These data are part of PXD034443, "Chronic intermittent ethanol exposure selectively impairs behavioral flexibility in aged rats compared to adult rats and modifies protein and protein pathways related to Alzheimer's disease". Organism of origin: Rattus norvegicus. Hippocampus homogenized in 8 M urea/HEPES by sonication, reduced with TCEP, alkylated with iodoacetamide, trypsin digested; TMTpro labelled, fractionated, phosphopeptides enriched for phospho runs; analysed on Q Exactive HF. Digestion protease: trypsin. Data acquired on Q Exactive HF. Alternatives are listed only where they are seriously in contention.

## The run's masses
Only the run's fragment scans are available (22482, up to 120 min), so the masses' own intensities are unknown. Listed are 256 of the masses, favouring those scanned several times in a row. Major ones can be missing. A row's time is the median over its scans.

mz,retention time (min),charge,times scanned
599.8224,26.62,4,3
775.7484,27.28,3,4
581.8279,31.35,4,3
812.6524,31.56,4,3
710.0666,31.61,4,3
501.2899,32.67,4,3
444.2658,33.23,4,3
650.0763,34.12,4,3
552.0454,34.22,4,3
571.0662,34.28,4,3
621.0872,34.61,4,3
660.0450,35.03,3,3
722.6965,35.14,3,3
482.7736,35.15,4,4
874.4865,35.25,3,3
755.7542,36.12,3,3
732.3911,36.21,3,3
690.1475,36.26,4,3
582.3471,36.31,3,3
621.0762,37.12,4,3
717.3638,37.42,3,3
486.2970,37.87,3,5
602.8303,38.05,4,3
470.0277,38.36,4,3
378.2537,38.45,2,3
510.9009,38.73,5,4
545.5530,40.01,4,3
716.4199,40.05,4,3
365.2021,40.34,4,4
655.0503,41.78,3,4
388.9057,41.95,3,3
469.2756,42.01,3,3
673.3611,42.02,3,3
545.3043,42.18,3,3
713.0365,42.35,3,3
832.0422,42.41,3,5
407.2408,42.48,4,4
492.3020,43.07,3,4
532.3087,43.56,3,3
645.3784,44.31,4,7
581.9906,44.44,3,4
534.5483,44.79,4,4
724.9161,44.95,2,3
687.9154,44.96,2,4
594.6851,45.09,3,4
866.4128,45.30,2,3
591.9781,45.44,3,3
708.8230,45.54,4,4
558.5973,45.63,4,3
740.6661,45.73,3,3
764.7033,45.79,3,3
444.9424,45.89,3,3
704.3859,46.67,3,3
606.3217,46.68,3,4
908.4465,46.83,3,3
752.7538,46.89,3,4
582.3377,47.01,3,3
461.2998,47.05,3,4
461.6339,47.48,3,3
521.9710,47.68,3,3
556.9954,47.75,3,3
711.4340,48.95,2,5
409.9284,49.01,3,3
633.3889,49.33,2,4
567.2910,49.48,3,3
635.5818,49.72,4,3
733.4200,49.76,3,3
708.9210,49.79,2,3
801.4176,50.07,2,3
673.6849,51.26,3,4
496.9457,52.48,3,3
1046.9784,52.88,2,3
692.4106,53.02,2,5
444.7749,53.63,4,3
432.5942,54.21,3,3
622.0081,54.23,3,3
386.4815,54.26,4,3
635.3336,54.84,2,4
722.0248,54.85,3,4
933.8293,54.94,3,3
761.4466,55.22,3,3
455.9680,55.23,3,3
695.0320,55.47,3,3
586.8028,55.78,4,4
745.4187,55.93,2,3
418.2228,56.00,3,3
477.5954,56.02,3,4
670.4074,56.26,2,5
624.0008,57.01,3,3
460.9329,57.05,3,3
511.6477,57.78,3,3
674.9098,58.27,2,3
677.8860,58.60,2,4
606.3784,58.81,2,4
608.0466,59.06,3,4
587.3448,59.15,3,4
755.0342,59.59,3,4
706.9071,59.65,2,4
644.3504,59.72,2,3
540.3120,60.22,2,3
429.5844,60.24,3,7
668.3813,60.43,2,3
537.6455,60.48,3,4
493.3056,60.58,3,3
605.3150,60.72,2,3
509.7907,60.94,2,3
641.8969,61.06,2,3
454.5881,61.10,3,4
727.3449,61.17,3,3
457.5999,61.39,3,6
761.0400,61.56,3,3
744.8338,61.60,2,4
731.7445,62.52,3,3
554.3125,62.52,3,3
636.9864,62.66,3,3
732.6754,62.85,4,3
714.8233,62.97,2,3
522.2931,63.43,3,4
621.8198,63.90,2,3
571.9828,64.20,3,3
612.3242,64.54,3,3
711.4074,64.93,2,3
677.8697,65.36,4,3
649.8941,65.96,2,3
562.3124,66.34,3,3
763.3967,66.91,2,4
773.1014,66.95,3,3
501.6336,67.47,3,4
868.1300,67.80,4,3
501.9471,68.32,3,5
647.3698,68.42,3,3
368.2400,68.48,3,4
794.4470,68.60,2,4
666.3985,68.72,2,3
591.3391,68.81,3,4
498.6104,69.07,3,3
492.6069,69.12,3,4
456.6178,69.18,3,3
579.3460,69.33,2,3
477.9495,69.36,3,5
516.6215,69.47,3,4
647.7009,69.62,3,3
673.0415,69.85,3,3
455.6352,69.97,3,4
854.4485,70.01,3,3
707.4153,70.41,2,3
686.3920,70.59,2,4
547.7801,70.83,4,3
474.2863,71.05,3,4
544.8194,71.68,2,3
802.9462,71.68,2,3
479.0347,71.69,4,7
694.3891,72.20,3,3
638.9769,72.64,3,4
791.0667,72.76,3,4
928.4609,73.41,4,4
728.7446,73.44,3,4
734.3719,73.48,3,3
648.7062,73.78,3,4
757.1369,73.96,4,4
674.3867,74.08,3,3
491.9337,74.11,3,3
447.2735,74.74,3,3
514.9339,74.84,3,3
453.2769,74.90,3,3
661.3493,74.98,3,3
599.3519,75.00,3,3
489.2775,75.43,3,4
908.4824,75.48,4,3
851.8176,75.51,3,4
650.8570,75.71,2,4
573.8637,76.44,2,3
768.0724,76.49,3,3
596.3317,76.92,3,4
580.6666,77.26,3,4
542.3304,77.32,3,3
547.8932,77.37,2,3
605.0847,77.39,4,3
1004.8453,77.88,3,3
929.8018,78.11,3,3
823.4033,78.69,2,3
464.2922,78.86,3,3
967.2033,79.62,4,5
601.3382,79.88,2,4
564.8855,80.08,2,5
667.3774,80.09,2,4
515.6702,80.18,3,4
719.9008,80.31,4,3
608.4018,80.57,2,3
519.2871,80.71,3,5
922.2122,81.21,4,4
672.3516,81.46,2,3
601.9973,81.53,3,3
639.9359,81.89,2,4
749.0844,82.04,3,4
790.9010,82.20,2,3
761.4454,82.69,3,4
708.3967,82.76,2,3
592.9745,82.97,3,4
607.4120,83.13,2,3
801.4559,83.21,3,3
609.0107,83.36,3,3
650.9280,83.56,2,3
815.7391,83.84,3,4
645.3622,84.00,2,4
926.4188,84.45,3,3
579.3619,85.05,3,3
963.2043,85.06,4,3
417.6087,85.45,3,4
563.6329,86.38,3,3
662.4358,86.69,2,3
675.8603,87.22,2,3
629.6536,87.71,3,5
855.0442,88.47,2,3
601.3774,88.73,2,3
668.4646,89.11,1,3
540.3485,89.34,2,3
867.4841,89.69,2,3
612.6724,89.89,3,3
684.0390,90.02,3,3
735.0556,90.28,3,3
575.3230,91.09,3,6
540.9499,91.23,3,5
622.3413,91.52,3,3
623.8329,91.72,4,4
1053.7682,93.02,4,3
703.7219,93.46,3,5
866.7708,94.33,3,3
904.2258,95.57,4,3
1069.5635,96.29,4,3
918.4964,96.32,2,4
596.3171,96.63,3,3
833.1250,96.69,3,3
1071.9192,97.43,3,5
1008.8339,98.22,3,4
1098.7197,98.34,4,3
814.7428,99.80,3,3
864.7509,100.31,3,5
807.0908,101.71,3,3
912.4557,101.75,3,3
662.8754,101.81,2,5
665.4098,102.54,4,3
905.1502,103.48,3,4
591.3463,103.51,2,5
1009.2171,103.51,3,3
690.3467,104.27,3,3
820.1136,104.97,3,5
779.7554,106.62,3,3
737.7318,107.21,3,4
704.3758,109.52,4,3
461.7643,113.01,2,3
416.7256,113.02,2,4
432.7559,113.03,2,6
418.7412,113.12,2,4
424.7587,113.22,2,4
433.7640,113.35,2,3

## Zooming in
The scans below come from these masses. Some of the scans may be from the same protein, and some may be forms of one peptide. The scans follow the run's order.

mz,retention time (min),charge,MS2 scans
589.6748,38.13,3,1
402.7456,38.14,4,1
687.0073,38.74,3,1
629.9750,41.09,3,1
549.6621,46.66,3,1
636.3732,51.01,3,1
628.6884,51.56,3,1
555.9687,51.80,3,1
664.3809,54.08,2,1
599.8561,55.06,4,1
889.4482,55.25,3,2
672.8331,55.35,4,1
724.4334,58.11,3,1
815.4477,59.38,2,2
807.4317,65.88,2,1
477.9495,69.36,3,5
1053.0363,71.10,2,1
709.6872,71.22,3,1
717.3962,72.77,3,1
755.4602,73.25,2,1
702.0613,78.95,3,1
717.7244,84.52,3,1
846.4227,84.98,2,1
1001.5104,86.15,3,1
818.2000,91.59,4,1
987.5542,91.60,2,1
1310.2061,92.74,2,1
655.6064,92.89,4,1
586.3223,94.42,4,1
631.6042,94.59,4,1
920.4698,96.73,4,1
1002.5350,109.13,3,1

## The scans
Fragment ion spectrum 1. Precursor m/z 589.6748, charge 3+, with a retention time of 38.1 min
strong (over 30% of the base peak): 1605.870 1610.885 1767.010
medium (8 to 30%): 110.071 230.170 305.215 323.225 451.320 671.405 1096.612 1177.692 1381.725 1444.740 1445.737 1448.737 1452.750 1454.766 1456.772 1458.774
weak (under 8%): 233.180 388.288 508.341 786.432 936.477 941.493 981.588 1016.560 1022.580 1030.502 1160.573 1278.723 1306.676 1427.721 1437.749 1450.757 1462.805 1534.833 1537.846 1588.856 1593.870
Suggested sequence: (tmtpro)-K(tmtpro)EDN(deam)GYK(tmtpro) 0.70
Source protein: RCG40012, isoform CRA_a (Pgm2l1, A6I6M0), if the peptide is right
Interpreted peaks: tag ion at 305.215 | y1 at 451.320 | y3 at 671.405 | y4 at 786.432 | b3 at 981.588 | y6 at 1030.502 | b4 at 1096.612 | prec at 1767.010

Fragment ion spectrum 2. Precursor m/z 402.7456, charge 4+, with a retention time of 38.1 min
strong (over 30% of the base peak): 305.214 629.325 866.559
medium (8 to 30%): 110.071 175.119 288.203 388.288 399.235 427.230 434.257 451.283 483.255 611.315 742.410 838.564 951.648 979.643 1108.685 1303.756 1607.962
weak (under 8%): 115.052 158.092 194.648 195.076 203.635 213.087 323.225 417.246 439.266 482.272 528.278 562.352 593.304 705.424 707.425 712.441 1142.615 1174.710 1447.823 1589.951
Suggested sequence: (tmtpro)-EK(tmtpro)IET(-h2o)ELR 0.85
Source protein: 14-3-3 protein zeta/delta (Ywhaz, P63102)
Interpreted peaks: y1-NH3 at 158.092 | y1 at 175.119 | internal ET(-h2o)-H2O at 195.076 | internal ET(-h2o) at 213.087 | y2 at 288.203 | tag ion at 305.214 | y3-H2O at 399.235 | y3 at 417.246 | b1 at 434.257 | y4-H2O at 482.272 | y4-NH3 at 483.255 | y5-H2O at 611.315 | y5 at 629.325 | y6 at 742.410 | a2 at 838.564 | b2 at 866.559 | a3 at 951.648 | b3 at 979.643 | b4 at 1108.685 | y7 at 1174.710 | prec at 1607.962

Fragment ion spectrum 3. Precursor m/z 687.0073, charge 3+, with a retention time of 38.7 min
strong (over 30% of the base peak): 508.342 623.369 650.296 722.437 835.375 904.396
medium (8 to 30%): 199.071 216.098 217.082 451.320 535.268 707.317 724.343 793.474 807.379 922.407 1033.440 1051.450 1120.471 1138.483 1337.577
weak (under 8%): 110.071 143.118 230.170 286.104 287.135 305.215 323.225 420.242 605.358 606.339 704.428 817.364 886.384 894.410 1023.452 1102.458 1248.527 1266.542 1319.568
Suggested sequence: (tmtpro)-DDDGQSESQAVN(deam)GK(tmtpro) 0.99
Source protein: Chromogranin-A (Chga, P10354)
Interpreted peaks: internal SE-H2O at 199.071 | internal QS at 216.098 | internal SE at 217.082 | internal SQA at 287.135 | tag ion at 305.215 | b1 at 420.242 | y1 at 451.320 | y2 at 508.342 | b2 at 535.268 | y3-H2O at 605.358 | y3-NH3 at 606.339 | y3 at 623.369 | b3 at 650.296 | y4-H2O at 704.428 | b4 at 707.317 | y4 at 722.437 | y5 at 793.474 | a5 at 807.379 | b5-H2O at 817.364 | b5 at 835.375 | a6 at 894.410 | b6-H2O at 904.396 | b6 at 922.407 | a7 at 1023.452 | b7-H2O at 1033.440 | b7 at 1051.450 | b8-H2O at 1120.471 | b8 at 1138.483 | b9-H2O at 1248.527 | b9 at 1266.542 | b10-H2O at 1319.568 | b10 at 1337.577

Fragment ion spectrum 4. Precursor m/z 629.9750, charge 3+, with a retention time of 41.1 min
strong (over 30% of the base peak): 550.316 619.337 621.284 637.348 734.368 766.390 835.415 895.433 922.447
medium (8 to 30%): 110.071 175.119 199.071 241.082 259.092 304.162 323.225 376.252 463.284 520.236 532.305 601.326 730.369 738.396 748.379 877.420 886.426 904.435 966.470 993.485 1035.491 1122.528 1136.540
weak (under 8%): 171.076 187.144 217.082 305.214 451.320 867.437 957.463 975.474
Suggested sequence: (tmtpro)-ASSSEEASTLTSEER 0.99
Source protein: Leucine zipper like post translational regulator 1 (Lztr1, A0ABZ3NNP9)
Interpreted peaks: y1 at 175.119 | internal SE-H2O at 199.071 | internal SE at 217.082 | internal EE-H2O at 241.082 | internal EE at 259.092 | y2 at 304.162 | tag ion at 305.214 | b1 at 376.252 | b2 at 463.284 | y4 at 520.236 | b3-H2O at 532.305 | b3 at 550.316 | b4-H2O at 619.337 | y5 at 621.284 | b4 at 637.348 | y6 at 734.368 | a5 at 738.396 | b5-H2O at 748.379 | b5 at 766.390 | y7 at 835.415 | a6 at 867.437 | b6-H2O at 877.420 | b6 at 895.433 | y8-H2O at 904.435 | y8 at 922.447 | b7 at 966.470 | y9-H2O at 975.474 | y9 at 993.485 | b8-H2O at 1035.491 | y10 at 1122.528 | b9-H2O at 1136.540

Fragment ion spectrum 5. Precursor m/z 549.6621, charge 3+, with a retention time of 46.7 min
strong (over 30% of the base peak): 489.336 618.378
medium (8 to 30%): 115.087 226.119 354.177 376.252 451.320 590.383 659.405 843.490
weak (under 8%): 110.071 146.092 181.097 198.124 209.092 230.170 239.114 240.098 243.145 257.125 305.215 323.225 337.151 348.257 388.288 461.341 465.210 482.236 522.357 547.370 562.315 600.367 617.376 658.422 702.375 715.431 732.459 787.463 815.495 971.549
Suggested sequence: (tmtpro)-AIEPQQQPK(tmtpro) 0.99
Source protein: NADH dehydrogenase [ubiquinone] 1 alpha subcomplex assembly factor 4 (Ndufaf4, Q9NQR8)
Interpreted peaks: internal PQ-CO at 198.124 | internal PQ at 226.119 | internal QQ at 257.125 | tag ion at 305.215 | a1 at 348.257 | internal PQQ at 354.177 | b1 at 376.252 | y1 at 451.320 | a2 at 461.341 | internal PQQQ at 482.236 | b2 at 489.336 | a3 at 590.383 | b3-H2O at 600.367 | b3 at 618.378 | y3-H2O at 658.422 | y3-NH3 at 659.405 | b4 at 715.431 | y4-NH3 at 787.463 | a5 at 815.495 | b5 at 843.490 | b6 at 971.549

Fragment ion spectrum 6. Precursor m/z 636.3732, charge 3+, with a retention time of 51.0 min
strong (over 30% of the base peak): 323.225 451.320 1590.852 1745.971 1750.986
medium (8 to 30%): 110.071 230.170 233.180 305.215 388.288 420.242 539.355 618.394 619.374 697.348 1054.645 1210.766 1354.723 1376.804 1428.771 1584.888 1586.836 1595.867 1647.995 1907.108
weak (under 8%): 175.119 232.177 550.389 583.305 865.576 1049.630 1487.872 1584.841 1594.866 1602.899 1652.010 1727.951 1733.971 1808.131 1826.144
Suggested sequence: unassigned

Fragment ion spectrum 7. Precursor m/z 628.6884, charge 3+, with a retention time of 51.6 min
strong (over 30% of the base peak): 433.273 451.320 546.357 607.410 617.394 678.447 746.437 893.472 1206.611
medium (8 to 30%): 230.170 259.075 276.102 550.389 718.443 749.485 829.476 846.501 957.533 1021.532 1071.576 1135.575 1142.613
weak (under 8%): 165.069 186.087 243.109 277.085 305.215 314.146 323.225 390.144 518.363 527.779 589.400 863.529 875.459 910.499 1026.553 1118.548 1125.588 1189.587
Suggested sequence: (tmtpro)-QLAEM(ox)QNAAGVK(tmtpro) 0.99
Source protein: Neurexin-3 (Nrxn3, Q07310)
Interpreted peaks: internal NA at 186.087 | internal QN at 243.109 | internal EM(ox)-H2O at 259.075 | internal M(ox)Q at 276.102 | internal EM(ox) at 277.085 | tag ion at 305.215 | internal QNA at 314.146 | internal M(ox)QN at 390.144 | b1 at 433.273 | y1 at 451.320 | a2 at 518.363 | b2 at 546.357 | y2 at 550.389 | a3 at 589.400 | y3 at 607.410 | b3 at 617.394 | y4 at 678.447 | a4 at 718.443 | b4 at 746.437 | y5 at 749.485 | b5-CH4SO at 829.476 | y6-NH3 at 846.501 | y6 at 863.529 | b5-H2O at 875.459 | b5 at 893.472 | b6-CH4SO at 957.533 | b6 at 1021.532 | b7-CH4SO at 1071.576 | b7-NH3 at 1118.548 | b7 at 1135.575 | b8-CH4SO at 1142.613 | b8-NH3 at 1189.587 | b8 at 1206.611

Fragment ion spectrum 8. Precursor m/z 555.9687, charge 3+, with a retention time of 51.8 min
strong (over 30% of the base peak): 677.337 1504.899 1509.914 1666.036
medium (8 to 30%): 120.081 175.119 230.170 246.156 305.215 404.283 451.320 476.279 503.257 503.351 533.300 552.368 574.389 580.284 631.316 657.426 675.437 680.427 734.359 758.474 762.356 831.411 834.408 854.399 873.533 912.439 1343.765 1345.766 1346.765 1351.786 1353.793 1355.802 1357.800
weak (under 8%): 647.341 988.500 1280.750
Suggested sequence: (tmtpro)-VVATTQMQAADAR 0.99
Source protein: Aminopeptidase N (Anpep, P15684)
Interpreted peaks: y1 at 175.119 | y2 at 246.156 | tag ion at 305.215 | b1 at 404.283 | y5 at 503.257 | b2 at 503.351 | b3 at 574.389 | y6 at 631.316 | b4-H2O at 657.426 | b4 at 675.437 | b5-H2O at 758.474 | y7 at 762.356

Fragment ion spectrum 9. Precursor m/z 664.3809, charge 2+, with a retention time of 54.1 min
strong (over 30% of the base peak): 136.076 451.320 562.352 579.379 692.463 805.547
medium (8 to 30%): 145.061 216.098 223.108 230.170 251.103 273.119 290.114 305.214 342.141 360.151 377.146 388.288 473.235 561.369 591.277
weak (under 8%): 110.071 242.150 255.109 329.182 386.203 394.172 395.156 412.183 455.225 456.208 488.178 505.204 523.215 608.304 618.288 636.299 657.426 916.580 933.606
Suggested sequence: YSGSQLLQK(tmtpro) 0.99
Source protein: Voltage-dependent calcium channel subunit alpha-2/delta-3 (Cacna2d3, Q8CFG5)
Interpreted peaks: immonium Y at 136.076 | internal SG at 145.061 | internal SQ at 216.098 | a2 at 223.108 | internal QL at 242.150 | b2 at 251.103 | internal GSQ-H2O at 255.109 | internal GSQ at 273.119 | b3-H2O at 290.114 | tag ion at 305.214 | internal SQL at 329.182 | internal SGSQ at 360.151 | b4-H2O at 377.146 | internal GSQL at 386.203 | b4 at 395.156 | y1 at 451.320 | b5-H2O at 505.204 | b5 at 523.215 | y2-H2O at 561.369 | y2-NH3 at 562.352 | y2 at 579.379 | a6 at 608.304 | b6-H2O at 618.288 | b6 at 636.299 | y3 at 692.463 | y4 at 805.547 | y5-NH3 at 916.580 | y5 at 933.606

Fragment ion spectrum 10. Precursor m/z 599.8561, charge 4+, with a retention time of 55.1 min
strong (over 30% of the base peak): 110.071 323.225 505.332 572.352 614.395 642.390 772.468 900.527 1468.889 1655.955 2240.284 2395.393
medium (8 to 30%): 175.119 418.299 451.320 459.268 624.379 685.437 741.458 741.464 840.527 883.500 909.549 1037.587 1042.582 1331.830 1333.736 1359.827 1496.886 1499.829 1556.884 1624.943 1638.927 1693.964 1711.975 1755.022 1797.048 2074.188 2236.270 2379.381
Suggested sequence: no reliable match

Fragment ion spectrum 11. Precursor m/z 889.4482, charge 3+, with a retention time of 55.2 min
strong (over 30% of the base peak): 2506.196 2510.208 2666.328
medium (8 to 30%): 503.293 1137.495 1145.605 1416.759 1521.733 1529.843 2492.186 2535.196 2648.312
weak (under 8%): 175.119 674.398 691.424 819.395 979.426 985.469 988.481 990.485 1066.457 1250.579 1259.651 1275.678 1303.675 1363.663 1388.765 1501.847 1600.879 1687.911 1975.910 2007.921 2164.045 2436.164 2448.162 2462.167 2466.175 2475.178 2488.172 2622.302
Suggested sequence: (tmtpro)-MVRPNQDGTLIASC(cam)SNDQTVR 0.99
Source protein: Platelet-activating factor acetylhydrolase IB subunit alpha (Pafah1b1, P63004)
Interpreted peaks: y1 at 175.119 | y4 at 503.293 | b3-NH3 at 674.398 | b3 at 691.424 | y7 at 819.395 | y8 at 979.426 | y9 at 1066.457 | y10 at 1137.495 | b7 at 1145.605 | y11 at 1250.579 | a9 at 1275.678 | b9 at 1303.675 | y12 at 1363.663 | a10 at 1388.765 | b10 at 1416.759 | a11 at 1501.847 | y14 at 1521.733 | b11 at 1529.843 | b12 at 1600.879 | b13 at 1687.911 | y18 at 1975.910 | b17 at 2164.045 | b20-NH3 at 2475.178 | prec at 2666.328

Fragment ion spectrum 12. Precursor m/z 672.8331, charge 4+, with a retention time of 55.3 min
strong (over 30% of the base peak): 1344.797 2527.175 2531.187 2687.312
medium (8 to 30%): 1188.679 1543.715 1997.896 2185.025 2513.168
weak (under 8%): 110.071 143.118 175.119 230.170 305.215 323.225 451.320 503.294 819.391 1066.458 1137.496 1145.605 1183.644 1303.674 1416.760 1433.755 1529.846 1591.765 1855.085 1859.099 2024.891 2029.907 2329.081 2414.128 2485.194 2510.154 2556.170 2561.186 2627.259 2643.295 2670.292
Suggested sequence: unknown

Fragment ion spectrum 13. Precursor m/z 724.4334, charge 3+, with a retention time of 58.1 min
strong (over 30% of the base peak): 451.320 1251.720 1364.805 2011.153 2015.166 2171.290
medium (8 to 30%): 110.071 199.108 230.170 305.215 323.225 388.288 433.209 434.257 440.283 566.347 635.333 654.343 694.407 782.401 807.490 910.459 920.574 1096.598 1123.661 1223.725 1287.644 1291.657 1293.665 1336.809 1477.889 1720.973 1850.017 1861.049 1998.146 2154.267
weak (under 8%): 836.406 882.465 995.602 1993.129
Suggested sequence: (tmtpro)-EK(tmtpro)EQQLLQDK(tmtpro) 0.99
Source protein: PNN interacting serine and arginine rich protein (Pnisr, F1MAQ8)
Interpreted peaks: tag ion at 305.215 | b1 at 434.257 | y1 at 451.320 | y2 at 566.347 | y3 at 694.407 | y4 at 807.490 | y5 at 920.574 | b3 at 995.602 | b4 at 1123.661 | a5 at 1223.725 | b5 at 1251.720 | a6 at 1336.809 | b6 at 1364.805 | b7 at 1477.889 | b9 at 1720.973 | prec at 2171.290

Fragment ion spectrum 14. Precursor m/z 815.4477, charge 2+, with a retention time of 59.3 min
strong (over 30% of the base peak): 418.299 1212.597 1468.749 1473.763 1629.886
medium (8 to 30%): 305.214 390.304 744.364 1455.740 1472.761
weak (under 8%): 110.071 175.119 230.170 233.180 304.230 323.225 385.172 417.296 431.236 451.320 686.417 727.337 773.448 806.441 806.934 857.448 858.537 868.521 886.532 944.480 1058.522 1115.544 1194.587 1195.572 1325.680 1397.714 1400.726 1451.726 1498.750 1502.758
Suggested sequence: (tmtpro)-LPGNSLPSEAANR 0.99
Source protein: Trafficking protein particle complex subunit 9 (Trappc9, E9PU02)
Interpreted peaks: y1 at 175.119 | tag ion at 305.214 | internal PSEA at 385.172 | a1 at 390.304 | b1 at 418.299 | y4 at 431.236 | b4 at 686.417 | y7-NH3 at 727.337 | y7 at 744.364 | b5 at 773.448 | prec-H2O(2+) at 806.441 | prec-NH3(2+) at 806.934 | y8 at 857.448 | a6 at 858.537 | b6-H2O at 868.521 | b6 at 886.532 | y9 at 944.480 | y10 at 1058.522 | y11 at 1115.544 | y12-H2O at 1194.587 | y12-NH3 at 1195.572 | y12 at 1212.597 | prec at 1629.886

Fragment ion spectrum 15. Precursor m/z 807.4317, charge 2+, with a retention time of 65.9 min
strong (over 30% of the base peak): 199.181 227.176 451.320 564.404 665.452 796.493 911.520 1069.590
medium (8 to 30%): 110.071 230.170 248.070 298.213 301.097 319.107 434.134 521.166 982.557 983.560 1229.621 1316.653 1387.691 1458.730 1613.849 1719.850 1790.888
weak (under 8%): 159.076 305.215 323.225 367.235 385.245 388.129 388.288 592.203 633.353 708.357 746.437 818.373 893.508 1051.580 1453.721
Suggested sequence: LLASC(cam)SADMTIK(tmtpro) 0.99
Source protein: Platelet-activating factor acetylhydrolase IB subunit alpha (Pafah1b1, P63004)
Interpreted peaks: internal AS at 159.076 | a2 at 199.181 | b2 at 227.176 | internal SC(cam) at 248.070 | b3 at 298.213 | internal ASC(cam)-H2O at 301.097 | tag ion at 305.215 | internal ASC(cam) at 319.107 | b4-H2O at 367.235 | b4 at 385.245 | internal C(cam)SAD at 434.134 | y1 at 451.320 | y2 at 564.404 | y3 at 665.452 | y4 at 796.493 | b8 at 818.373 | y5-H2O at 893.508 | y5 at 911.520 | y6 at 982.557 | y6 iso1 at 983.560 | y7-H2O at 1051.580 | y7 at 1069.590 | y8 at 1229.621 | y9 at 1316.653 | y10 at 1387.691 | prec at 1613.849

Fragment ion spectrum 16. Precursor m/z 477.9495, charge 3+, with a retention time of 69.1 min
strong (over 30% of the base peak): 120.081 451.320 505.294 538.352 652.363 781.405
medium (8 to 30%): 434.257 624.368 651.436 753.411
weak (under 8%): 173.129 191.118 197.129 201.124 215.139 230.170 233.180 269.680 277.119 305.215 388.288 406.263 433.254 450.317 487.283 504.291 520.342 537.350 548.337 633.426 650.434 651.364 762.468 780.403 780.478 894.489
Suggested sequence: (tmtpro)-EAFEISK(tmtpro) 0.99
Source protein: 14-3-3 protein zeta/delta (Ywhaz, P63102) (or a close relative)
Interpreted peaks: immonium F at 120.081 | internal IS-CO at 173.129 | internal IS at 201.124 | y2(2+) at 269.680 | internal FE at 277.119 | tag ion at 305.215 | a1 at 406.263 | b1 at 434.257 | y1 at 451.320 | b2-H2O at 487.283 | b2 at 505.294 | y2-H2O at 520.342 | y2 at 538.352 | a3 at 624.368 | y3-H2O at 633.426 | y3 at 651.436 | b3 at 652.363 | a4 at 753.411 | y4-H2O at 762.468 | y4 at 780.478 | b4 at 781.405 | b5 at 894.489

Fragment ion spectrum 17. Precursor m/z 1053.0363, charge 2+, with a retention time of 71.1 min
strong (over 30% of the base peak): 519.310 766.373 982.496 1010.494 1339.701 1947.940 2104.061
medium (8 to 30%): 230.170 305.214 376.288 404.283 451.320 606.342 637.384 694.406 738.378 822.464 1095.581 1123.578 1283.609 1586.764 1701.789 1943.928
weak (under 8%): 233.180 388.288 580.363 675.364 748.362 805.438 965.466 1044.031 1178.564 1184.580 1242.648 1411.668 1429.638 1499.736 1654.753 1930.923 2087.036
Suggested sequence: (tmtpro)-VDSC(cam)PFIC(cam)QGGEK(tmtpro) 0.99
Source protein: Microtubule-associated protein (Map4, A0A8I5ZRQ1)
Interpreted peaks: tag ion at 305.214 | a1 at 376.288 | b1 at 404.283 | y1 at 451.320 | b2 at 519.310 | y2 at 580.363 | b3 at 606.342 | y3 at 637.384 | y4 at 694.406 | a4 at 738.378 | b4-H2O at 748.362 | b4 at 766.373 | y5-NH3 at 805.438 | y5 at 822.464 | y6-NH3 at 965.466 | y6 at 982.496 | b6 at 1010.494 | prec-H2O(2+) at 1044.031 | y7 at 1095.581 | b7 at 1123.578 | y8 at 1242.648 | b8 at 1283.609 | y9 at 1339.701 | b9 at 1411.668 | y10 at 1499.736 | y11 at 1586.764 | b12 at 1654.753 | y12 at 1701.789

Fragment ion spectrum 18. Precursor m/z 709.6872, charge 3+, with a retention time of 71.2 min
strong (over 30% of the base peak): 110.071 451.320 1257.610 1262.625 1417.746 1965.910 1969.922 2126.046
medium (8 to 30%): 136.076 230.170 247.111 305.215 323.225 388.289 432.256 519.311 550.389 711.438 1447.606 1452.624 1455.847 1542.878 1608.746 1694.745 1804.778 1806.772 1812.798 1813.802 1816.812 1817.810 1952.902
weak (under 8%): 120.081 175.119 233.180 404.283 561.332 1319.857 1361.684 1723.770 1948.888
Suggested sequence: (tmtpro)-VDSC(cam)PFIC(cam)QGGEK(tmtpro) with a sodium ion in place of a proton (+21.982 Da); the site is not settled 0.35
Source protein: Microtubule-associated protein (Map4, A0A8I5ZRQ1), if the peptide is right
Interpreted peaks: immonium F at 120.081 | tag ion at 305.215 | b1 at 404.283 | y1 at 451.320 | b2 at 519.311 | y9 at 1361.684 | y11 at 1608.746 | y12 at 1723.770

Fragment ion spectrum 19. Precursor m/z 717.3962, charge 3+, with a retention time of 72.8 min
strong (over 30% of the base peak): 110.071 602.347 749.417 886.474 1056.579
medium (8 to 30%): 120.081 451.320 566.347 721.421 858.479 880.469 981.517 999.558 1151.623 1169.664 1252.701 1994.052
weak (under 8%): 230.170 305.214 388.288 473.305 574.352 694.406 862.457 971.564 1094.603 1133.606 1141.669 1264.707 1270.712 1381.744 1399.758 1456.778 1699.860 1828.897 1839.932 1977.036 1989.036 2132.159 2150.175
Suggested sequence: (tmtpro)-PAEFHLGLTEGQDK(tmtpro) 0.99
Source protein: Microtubule-associated protein (Map4, A0A8I5ZRQ1)
Interpreted peaks: immonium H at 110.071 | immonium F at 120.081 | tag ion at 305.214 | y1 at 451.320 | b2 at 473.305 | y2 at 566.347 | a3 at 574.352 | b3 at 602.347 | y3 at 694.406 | a4 at 721.421 | b4 at 749.417 | a5 at 858.479 | y5-H2O at 862.457 | y5 at 880.469 | b5 at 886.474 | a6 at 971.564 | y6 at 981.517 | b6 at 999.558 | b7 at 1056.579 | y7 at 1094.603 | y8-H2O at 1133.606 | a8 at 1141.669 | y8 at 1151.623 | b8 at 1169.664 | b9-H2O at 1252.701 | y9 at 1264.707 | b9 at 1270.712 | b10-H2O at 1381.744 | b10 at 1399.758 | b11 at 1456.778 | b13 at 1699.860 | prec at 2150.175

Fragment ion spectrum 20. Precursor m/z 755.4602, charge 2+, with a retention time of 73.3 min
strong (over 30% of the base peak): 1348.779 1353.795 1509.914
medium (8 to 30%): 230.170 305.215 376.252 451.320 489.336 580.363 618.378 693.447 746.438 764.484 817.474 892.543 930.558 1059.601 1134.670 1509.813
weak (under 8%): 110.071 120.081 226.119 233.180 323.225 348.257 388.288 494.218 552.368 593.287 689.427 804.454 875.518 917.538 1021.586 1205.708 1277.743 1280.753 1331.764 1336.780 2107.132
Suggested sequence: (tmtpro)-ALEQALEK(tmtpro) 0.99
Source protein: Aminopeptidase N (Anpep, P15684)
Interpreted peaks: tag ion at 305.215 | a1 at 348.257 | b1 at 376.252 | y1 at 451.320 | b2 at 489.336 | y2 at 580.363 | b3 at 618.378 | y3 at 693.447 | b4 at 746.438 | y4 at 764.484 | b5 at 817.474 | y5-NH3 at 875.518 | y5 at 892.543 | b6 at 930.558 | y6 at 1021.586 | b7 at 1059.601 | y7 at 1134.670 | prec at 1509.914

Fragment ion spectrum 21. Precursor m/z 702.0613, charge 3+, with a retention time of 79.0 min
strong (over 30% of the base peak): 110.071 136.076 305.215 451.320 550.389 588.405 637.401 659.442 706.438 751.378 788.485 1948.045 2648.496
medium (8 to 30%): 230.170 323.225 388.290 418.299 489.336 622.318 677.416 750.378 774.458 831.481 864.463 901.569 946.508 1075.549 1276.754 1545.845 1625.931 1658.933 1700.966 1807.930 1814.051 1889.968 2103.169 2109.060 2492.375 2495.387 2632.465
Suggested sequence: (tmtpro)-LAVAELQEN(deam)GHWK(tmtpro) 0.99
Source protein: RCG40012, isoform CRA_a (Pgm2l1, A6I6M0)
Interpreted peaks: immonium H at 110.071 | tag ion at 305.215 | b1 at 418.299 | y1 at 451.320 | b2 at 489.336 | b3 at 588.405 | y2 at 637.401 | b4 at 659.442 | y10-NH3(2+) at 750.378 | y3 at 774.458 | b5 at 788.485 | y4 at 831.481 | b6 at 901.569 | y5 at 946.508 | y6 at 1075.549

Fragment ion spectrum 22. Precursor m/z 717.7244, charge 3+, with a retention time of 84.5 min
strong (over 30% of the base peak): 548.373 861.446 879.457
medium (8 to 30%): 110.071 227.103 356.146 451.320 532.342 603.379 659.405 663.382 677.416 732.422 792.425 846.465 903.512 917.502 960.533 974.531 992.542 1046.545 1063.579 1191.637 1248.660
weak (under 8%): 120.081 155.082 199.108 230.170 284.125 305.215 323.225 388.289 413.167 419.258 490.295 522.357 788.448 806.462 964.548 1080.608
Suggested sequence: (tmtpro)-NLMESLAQGPEEPK(tmtpro) 0.99
Source protein: mitogen-activated protein kinase kinase kinase (Map3k5, A0A8I6AEL0)
Interpreted peaks: internal GP at 155.082 | internal PE-CO at 199.108 | internal PE at 227.103 | internal GPE at 284.125 | tag ion at 305.215 | internal PEE at 356.146 | internal GPEE at 413.167 | b1 at 419.258 | y1 at 451.320 | b2 at 532.342 | y2 at 548.373 | y3-H2O at 659.405 | b3 at 663.382 | y3 at 677.416 | y4-H2O at 788.448 | b4 at 792.425 | y4 at 806.462 | b5-H2O at 861.446 | b5 at 879.457 | y5 at 903.512 | y6 at 960.533 | a6 at 964.548 | b6-H2O at 974.531 | b6 at 992.542 | b7-NH3 at 1046.545 | b7 at 1063.579 | b8 at 1191.637 | b9 at 1248.660

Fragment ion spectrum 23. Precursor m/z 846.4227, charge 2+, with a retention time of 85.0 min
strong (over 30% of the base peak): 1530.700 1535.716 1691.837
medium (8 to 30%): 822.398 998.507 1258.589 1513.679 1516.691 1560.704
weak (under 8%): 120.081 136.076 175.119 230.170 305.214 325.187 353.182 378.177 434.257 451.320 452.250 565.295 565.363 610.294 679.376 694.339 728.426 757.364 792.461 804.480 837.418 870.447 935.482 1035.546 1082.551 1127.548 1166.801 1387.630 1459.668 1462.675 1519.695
Suggested sequence: (tmtpro)-EMEQLFSQYGR 0.99
Source protein: ELAV-like protein (Elavl3, A0A8I6ATM0)
Interpreted peaks: immonium F at 120.081 | immonium Y at 136.076 | y1 at 175.119 | tag ion at 305.214 | y3-NH3 at 378.177 | b1 at 434.257 | b2 at 565.295 | y5 at 610.294 | b3 at 694.339 | y6 at 757.364 | b4 at 822.398 | prec-H2O(2+) at 837.418 | y7 at 870.447 | b5 at 935.482 | y8 at 998.507 | b6 at 1082.551 | y9 at 1127.548 | y10 at 1258.589 | prec at 1691.837

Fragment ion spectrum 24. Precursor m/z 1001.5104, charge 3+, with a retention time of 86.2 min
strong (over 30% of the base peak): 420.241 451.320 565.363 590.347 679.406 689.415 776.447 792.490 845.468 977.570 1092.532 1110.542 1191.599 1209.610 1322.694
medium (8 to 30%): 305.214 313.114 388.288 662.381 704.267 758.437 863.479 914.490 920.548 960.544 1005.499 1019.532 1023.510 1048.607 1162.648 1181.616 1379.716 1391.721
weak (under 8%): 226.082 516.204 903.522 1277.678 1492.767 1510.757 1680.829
Suggested sequence: (tmtpro)-N(deam)GLVSSC(cam)SVIGMTNDNAGQLNNK(tmtpro) 0.99
Source protein: Microtubule-associated protein (Map4, A0A8I5ZRQ1)
Interpreted peaks: tag ion at 305.214 | b1 at 420.241 | y1 at 451.320 | y2 at 565.363 | b3 at 590.347 | y3-NH3 at 662.381 | y3 at 679.406 | b4 at 689.415 | b5-H2O at 758.437 | b5 at 776.447 | y4 at 792.490 | b6-H2O at 845.468 | b6 at 863.479 | y5-NH3 at 903.522 | y5 at 920.548 | y6-NH3 at 960.544 | y6 at 977.570 | b7-H2O at 1005.499 | b7 at 1023.510 | y7 at 1048.607 | b8-H2O at 1092.532 | b8 at 1110.542 | y8 at 1162.648 | a9 at 1181.616 | b9-H2O at 1191.599 | b9 at 1209.610 | y9 at 1277.678 | b10 at 1322.694 | b11 at 1379.716 | y10 at 1391.721 | y11 at 1492.767 | b12 at 1510.757 | y13 at 1680.829

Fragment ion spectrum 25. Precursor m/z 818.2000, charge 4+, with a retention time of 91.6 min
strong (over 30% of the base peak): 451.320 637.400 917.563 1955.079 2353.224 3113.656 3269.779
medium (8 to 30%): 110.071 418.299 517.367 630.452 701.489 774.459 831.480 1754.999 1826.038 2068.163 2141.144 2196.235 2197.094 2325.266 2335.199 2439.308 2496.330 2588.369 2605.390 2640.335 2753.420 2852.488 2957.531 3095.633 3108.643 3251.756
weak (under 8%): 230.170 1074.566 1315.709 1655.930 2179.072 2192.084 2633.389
Against scan 21, this peptide measures about 1165.61 Da heavier. The peaks in common include scan 21's b1, y1, y2, y3 and y4.
Suggested sequence: (tmtpro)-IVLATDPDADRLAVAELQENGHWK(tmtpro) 0.99
Source protein: RCG40012, isoform CRA_a (Pgm2l1, A6I6M0)
Interpreted peaks: immonium H at 110.071 | b1 at 418.299 | y1 at 451.320 | b2 at 517.367 | b3 at 630.452 | y2 at 637.400 | b4 at 701.489 | y3 at 774.459 | y4 at 831.480 | b6 at 917.563 | y6 at 1074.566 | b10 at 1315.709 | b13 at 1655.930 | b14 at 1754.999 | b15 at 1826.038 | b16 at 1955.079 | b17 at 2068.163 | y16 at 2141.144 | b18 at 2196.235 | b19 at 2325.266 | y18-H2O at 2335.199 | y18 at 2353.224 | b20 at 2439.308 | b21 at 2496.330 | a22 at 2605.390 | b22 at 2633.389 | y21 at 2640.335 | y22 at 2753.420 | y23 at 2852.488 | prec at 3269.779

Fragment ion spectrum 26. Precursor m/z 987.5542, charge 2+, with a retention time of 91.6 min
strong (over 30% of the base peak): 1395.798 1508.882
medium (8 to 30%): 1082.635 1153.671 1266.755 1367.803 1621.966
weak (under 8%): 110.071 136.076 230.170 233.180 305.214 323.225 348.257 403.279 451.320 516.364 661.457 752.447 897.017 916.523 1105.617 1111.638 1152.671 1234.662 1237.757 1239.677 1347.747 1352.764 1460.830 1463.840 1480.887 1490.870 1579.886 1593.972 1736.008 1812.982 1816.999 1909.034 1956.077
Suggested sequence: (tmtpro)-FIDEINSVTAEK(tmtpro) 0.60
Source protein: non-specific serine/threonine protein kinase (Ulk2, A0A8I6ALB0), if the peptide is right
Interpreted peaks: tag ion at 305.214 | y1 at 451.320 | y4 at 752.447

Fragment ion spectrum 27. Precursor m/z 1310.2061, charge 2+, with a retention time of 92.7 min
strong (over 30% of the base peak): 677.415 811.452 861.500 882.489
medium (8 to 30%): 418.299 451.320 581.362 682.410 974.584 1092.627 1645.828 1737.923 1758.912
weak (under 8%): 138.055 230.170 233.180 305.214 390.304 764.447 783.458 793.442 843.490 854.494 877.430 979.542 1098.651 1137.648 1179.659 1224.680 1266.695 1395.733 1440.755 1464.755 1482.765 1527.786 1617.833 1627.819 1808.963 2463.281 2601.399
Suggested sequence: (tmtpro)-LYTEAPLSSESYLPSPEK(tmtpro) 0.99
Source protein: Inactive phospholipase C-like protein 1 (Plcl1, Q62688)
Interpreted peaks: tag ion at 305.214 | a1 at 390.304 | b1 at 418.299 | y1 at 451.320 | b2 at 581.362 | y3 at 677.415 | b3 at 682.410 | y4 at 764.447 | a4 at 783.458 | b4-H2O at 793.442 | b4 at 811.452 | y5-H2O at 843.490 | a5 at 854.494 | y5 at 861.500 | b5 at 882.489 | y6 at 974.584 | b6 at 979.542 | b7 at 1092.627 | y7 at 1137.648 | b8 at 1179.659 | y8 at 1224.680 | b9 at 1266.695 | b10 at 1395.733 | y10 at 1440.755 | b11-H2O at 1464.755 | b11 at 1482.765 | y11 at 1527.786 | a12 at 1617.833 | b12-H2O at 1627.819 | b12 at 1645.828 | y13 at 1737.923 | b13 at 1758.912 | y14 at 1808.963

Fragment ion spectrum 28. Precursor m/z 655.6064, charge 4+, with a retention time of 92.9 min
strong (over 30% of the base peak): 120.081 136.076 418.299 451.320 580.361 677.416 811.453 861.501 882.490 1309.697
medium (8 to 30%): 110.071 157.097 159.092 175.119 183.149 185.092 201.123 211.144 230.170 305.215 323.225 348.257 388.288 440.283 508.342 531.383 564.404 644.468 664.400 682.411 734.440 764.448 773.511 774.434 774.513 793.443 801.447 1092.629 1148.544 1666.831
Same neutral mass as scan 27, in a different charge state and at about the same time. The peaks in common include scan 27's b3, b4, b5, b7, y1, y3, y4 and y5.
Suggested sequence: (tmtpro)-LYTEAPLSSESYLPSPEK(tmtpro) 0.99
Source protein: Inactive phospholipase C-like protein 1 (Plcl1, Q62688)
Interpreted peaks: immonium Y at 136.076 | internal PS-CO at 157.097 | internal PL-CO at 183.149 | internal PS at 185.092 | internal LS at 201.123 | internal PL at 211.144 | tag ion at 305.215 | b1 at 418.299 | y1 at 451.320 | y2 at 580.361 | b3-H2O at 664.400 | y3 at 677.416 | b3 at 682.411 | y4 at 764.448 | b4-H2O at 793.443 | b4 at 811.453 | y5 at 861.501 | b5 at 882.490 | b7 at 1092.629

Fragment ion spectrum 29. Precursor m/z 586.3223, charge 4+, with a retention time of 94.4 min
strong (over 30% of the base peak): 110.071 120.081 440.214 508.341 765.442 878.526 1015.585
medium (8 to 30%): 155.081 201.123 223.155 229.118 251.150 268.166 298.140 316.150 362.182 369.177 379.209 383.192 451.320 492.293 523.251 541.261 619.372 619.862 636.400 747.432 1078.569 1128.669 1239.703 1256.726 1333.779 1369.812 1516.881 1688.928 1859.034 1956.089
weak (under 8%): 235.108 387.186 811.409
Suggested sequence: IDSAPGLGDFLQLHIEQGK(tmtpro) 0.99
Source protein: Neurexin-3 (Nrxn3, Q07310)
Interpreted peaks: immonium H at 110.071 | immonium F at 120.081 | internal PG at 155.081 | a2 at 201.123 | internal LH-CO at 223.155 | b2 at 229.118 | internal LH at 251.150 | internal PGL at 268.166 | b3-H2O at 298.140 | b3 at 316.150 | b4-H2O at 369.177 | internal QLH at 379.209 | b4 at 387.186 | internal PGLGD at 440.214 | y1 at 451.320 | internal LQLH at 492.293 | y2 at 508.341 | b6-H2O at 523.251 | b6 at 541.261 | y3-NH3 at 619.372 | y8-H2O(2+) at 619.862 | y3 at 636.400 | y4-H2O at 747.432 | y4 at 765.442 | y5 at 878.526 | y6 at 1015.585 | y7 at 1128.669 | y8-NH3 at 1239.703 | y8 at 1256.726 | y9 at 1369.812 | y10 at 1516.881 | y12 at 1688.928 | y14 at 1859.034 | y15 at 1956.089

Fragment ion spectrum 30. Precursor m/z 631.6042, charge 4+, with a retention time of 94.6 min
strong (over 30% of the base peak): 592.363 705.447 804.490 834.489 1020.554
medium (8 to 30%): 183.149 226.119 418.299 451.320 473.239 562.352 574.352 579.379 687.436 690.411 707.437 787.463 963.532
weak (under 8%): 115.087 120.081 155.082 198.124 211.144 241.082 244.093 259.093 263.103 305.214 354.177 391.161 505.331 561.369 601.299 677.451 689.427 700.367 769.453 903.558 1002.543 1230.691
Suggested sequence: (tmtpro)-LSSIEEGPLFDQVPQQK(tmtpro) 0.99
Source protein: Microtubule-associated protein (Map4, A0A8I5ZRQ1)
Interpreted peaks: immonium F at 120.081 | internal GP at 155.082 | internal PL-CO at 183.149 | internal PQ-CO at 198.124 | internal PL at 211.144 | internal PQ at 226.119 | internal EE-H2O at 241.082 | internal DQ at 244.093 | internal EE at 259.093 | internal FD at 263.103 | tag ion at 305.214 | internal PQQ at 354.177 | internal FDQ at 391.161 | b1 at 418.299 | y1 at 451.320 | internal PLFD at 473.239 | b2 at 505.331 | y2-H2O at 561.369 | y2-NH3 at 562.352 | b3-H2O at 574.352 | y2 at 579.379 | b3 at 592.363 | internal PLFDQ at 601.299 | a4 at 677.451 | b4-H2O at 687.436 | y3-H2O at 689.427 | y3-NH3 at 690.411 | internal PLFDQV at 700.367 | b4 at 705.447 | y3 at 707.437 | y4-NH3 at 787.463 | y4 at 804.490 | b5 at 834.489 | y5 at 903.558 | b6 at 963.532 | b7-H2O at 1002.543 | b7 at 1020.554 | b9 at 1230.691

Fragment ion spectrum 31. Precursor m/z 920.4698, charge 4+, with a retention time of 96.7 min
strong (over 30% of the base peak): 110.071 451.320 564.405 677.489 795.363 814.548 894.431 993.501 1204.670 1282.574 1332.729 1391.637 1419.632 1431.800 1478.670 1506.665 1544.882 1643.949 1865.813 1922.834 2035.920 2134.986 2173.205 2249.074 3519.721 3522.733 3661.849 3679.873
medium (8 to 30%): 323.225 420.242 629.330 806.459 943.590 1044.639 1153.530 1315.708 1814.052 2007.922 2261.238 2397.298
Suggested sequence: (tmtpro)-DGTC(cam)GVVC(cam)EHSPFDGIVLVQC(cam)TEHLLK(tmtpro) 0.99
Source protein: Choline O-acetyltransferase (Chat, P32738)
Interpreted peaks: immonium H at 110.071 | b1 at 420.242 | y1 at 451.320 | y2 at 564.405 | internal PFDGIV at 629.330 | y3 at 677.489 | b5 at 795.363 | y4 at 814.548 | b6 at 894.431 | y5 at 943.590 | b7 at 993.501 | y6 at 1044.639 | b8 at 1153.530 | y7 at 1204.670 | b9 at 1282.574 | y8-NH3 at 1315.708 | y8 at 1332.729 | a10 at 1391.637 | b10 at 1419.632 | y9 at 1431.800 | a11 at 1478.670 | b11 at 1506.665 | y10 at 1544.882 | y11 at 1643.949 | y13 at 1814.052 | b14 at 1865.813 | b15 at 1922.834 | a16 at 2007.922 | b16 at 2035.920 | b17 at 2134.986 | y16 at 2173.205 | y18 at 2397.298

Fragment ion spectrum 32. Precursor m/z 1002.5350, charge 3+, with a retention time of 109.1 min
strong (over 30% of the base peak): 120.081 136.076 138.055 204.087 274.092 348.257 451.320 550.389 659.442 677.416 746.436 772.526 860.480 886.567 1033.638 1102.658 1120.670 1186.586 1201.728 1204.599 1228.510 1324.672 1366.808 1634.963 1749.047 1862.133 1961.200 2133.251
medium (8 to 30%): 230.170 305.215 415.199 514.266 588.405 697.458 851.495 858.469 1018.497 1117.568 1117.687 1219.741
Suggested sequence: (tmtpro)-LGLALNFSVFYYEILNS(ph)PEK(tmtpro) 0.99
Source protein: 14-3-3 protein zeta/delta (Ywhaz, P63102) (or a close relative)
Interpreted peaks: immonium F at 120.081 | immonium Y at 136.076 | tag ion at 305.215 | y1 at 451.320 | b3 at 588.405 | b4 at 659.442 | y3 at 677.416 | y4-H3PO4 at 746.436 | b5 at 772.526 | y5-H3PO4 at 860.480 | b6 at 886.567 | b7 at 1033.638 | b8-H2O at 1102.658 | b8 at 1120.670 | b9-H2O at 1201.728 | b9 at 1219.741 | b10 at 1366.808

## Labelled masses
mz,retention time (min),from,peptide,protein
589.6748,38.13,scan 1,(tmtpro)-K(tmtpro)EDN(deam)GYK(tmtpro) (uncertain),"Pgm2l1, if the peptide is right"
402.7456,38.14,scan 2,(tmtpro)-EK(tmtpro)IET(-h2o)ELR,Ywhaz
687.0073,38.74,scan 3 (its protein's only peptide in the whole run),(tmtpro)-DDDGQSESQAVN(deam)GK(tmtpro),Chga (rests on one peptide)
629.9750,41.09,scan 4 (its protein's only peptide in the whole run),(tmtpro)-ASSSEEASTLTSEER,Lztr1 (rests on one peptide)
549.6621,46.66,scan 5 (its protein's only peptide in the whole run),(tmtpro)-AIEPQQQPK(tmtpro),Ndufaf4 (rests on one peptide)
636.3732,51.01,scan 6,unlabelled,-
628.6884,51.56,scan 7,(tmtpro)-QLAEM(ox)QNAAGVK(tmtpro),Nrxn3
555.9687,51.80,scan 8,(tmtpro)-VVATTQMQAADAR,Anpep
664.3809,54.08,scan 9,YSGSQLLQK(tmtpro),Cacna2d3
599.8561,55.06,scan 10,unlabelled,-
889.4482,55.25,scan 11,(tmtpro)-MVRPNQDGTLIASC(cam)SNDQTVR,Pafah1b1
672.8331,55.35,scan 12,unlabelled,-
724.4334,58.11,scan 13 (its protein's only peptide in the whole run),(tmtpro)-EK(tmtpro)EQQLLQDK(tmtpro),Pnisr (rests on one peptide)
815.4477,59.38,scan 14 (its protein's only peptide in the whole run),(tmtpro)-LPGNSLPSEAANR,Trappc9 (rests on one peptide)
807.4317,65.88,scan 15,LLASC(cam)SADMTIK(tmtpro),Pafah1b1
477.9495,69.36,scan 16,(tmtpro)-EAFEISK(tmtpro),Ywhaz (or a close relative)
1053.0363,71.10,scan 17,(tmtpro)-VDSC(cam)PFIC(cam)QGGEK(tmtpro),Map4
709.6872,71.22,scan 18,"(tmtpro)-VDSC(cam)PFIC(cam)QGGEK(tmtpro), carrying a sodium ion in place of a proton (+21.982 Da) at an undetermined site (only a guess)","Map4, if the peptide is right"
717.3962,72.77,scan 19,(tmtpro)-PAEFHLGLTEGQDK(tmtpro),Map4
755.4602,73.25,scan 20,(tmtpro)-ALEQALEK(tmtpro),Anpep
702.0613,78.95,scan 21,(tmtpro)-LAVAELQEN(deam)GHWK(tmtpro),Pgm2l1
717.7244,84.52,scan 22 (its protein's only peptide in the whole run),(tmtpro)-NLMESLAQGPEEPK(tmtpro),Map3k5 (rests on one peptide)
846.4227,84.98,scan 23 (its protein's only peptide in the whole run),(tmtpro)-EMEQLFSQYGR,Elavl3 (rests on one peptide)
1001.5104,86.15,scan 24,(tmtpro)-N(deam)GLVSSC(cam)SVIGMTNDNAGQLNNK(tmtpro),Map4
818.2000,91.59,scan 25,(tmtpro)-IVLATDPDADRLAVAELQENGHWK(tmtpro),Pgm2l1
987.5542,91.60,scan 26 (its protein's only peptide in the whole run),(tmtpro)-FIDEINSVTAEK(tmtpro) (uncertain),"Ulk2, if the peptide is right (rests on one peptide)"
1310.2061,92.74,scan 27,(tmtpro)-LYTEAPLSSESYLPSPEK(tmtpro),Plcl1
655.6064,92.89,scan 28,(tmtpro)-LYTEAPLSSESYLPSPEK(tmtpro),Plcl1
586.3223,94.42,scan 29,IDSAPGLGDFLQLHIEQGK(tmtpro),Nrxn3
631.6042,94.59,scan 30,(tmtpro)-LSSIEEGPLFDQVPQQK(tmtpro),Map4
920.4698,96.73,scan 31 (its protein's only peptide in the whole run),(tmtpro)-DGTC(cam)GVVC(cam)EHSPFDGIVLVQC(cam)TEHLLK(tmtpro),Chat (rests on one peptide)
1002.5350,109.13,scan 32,(tmtpro)-LGLALNFSVFYYEILNS(ph)PEK(tmtpro),Ywhaz (or a close relative)

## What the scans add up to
- Scans 2, 16 and 32: 3 peptides of 14-3-3 protein zeta/delta (Ywhaz, P63102). These scans cover residues 84-91, 151-157 and 168-187 of its 245 residues. 2 of the peptides could also come from a close relative.
- Scans 7 and 29: 2 peptides of Neurexin-3 (Nrxn3, Q07310). These scans cover residues 629-640 and 1138-1156 of its 1578 residues.
- Scans 8 and 20: 2 peptides of Aminopeptidase N (Anpep, P15684). These scans cover residues 206-218 and 935-942 of its 965 residues.
- Scans 11 and 15: 2 peptides of Platelet-activating factor acetylhydrolase IB subunit alpha (Pafah1b1, P63004). These scans cover residues 164-175 and 239-259 of its 410 residues.
- Scans 17, 19, 24 and 30: 4 peptides of Microtubule-associated protein (Map4, A0A8I5ZRQ1). These scans cover residues 130-143, 208-230, 280-296 and 448-460 of its 904 residues. Scan 18 may belong here too.
- Scans 21 and 25: 2 peptides of RCG40012, isoform CRA_a (Pgm2l1, A6I6M0). These scans cover residues 327-350 of its 621 residues. Scan 1 may belong here too.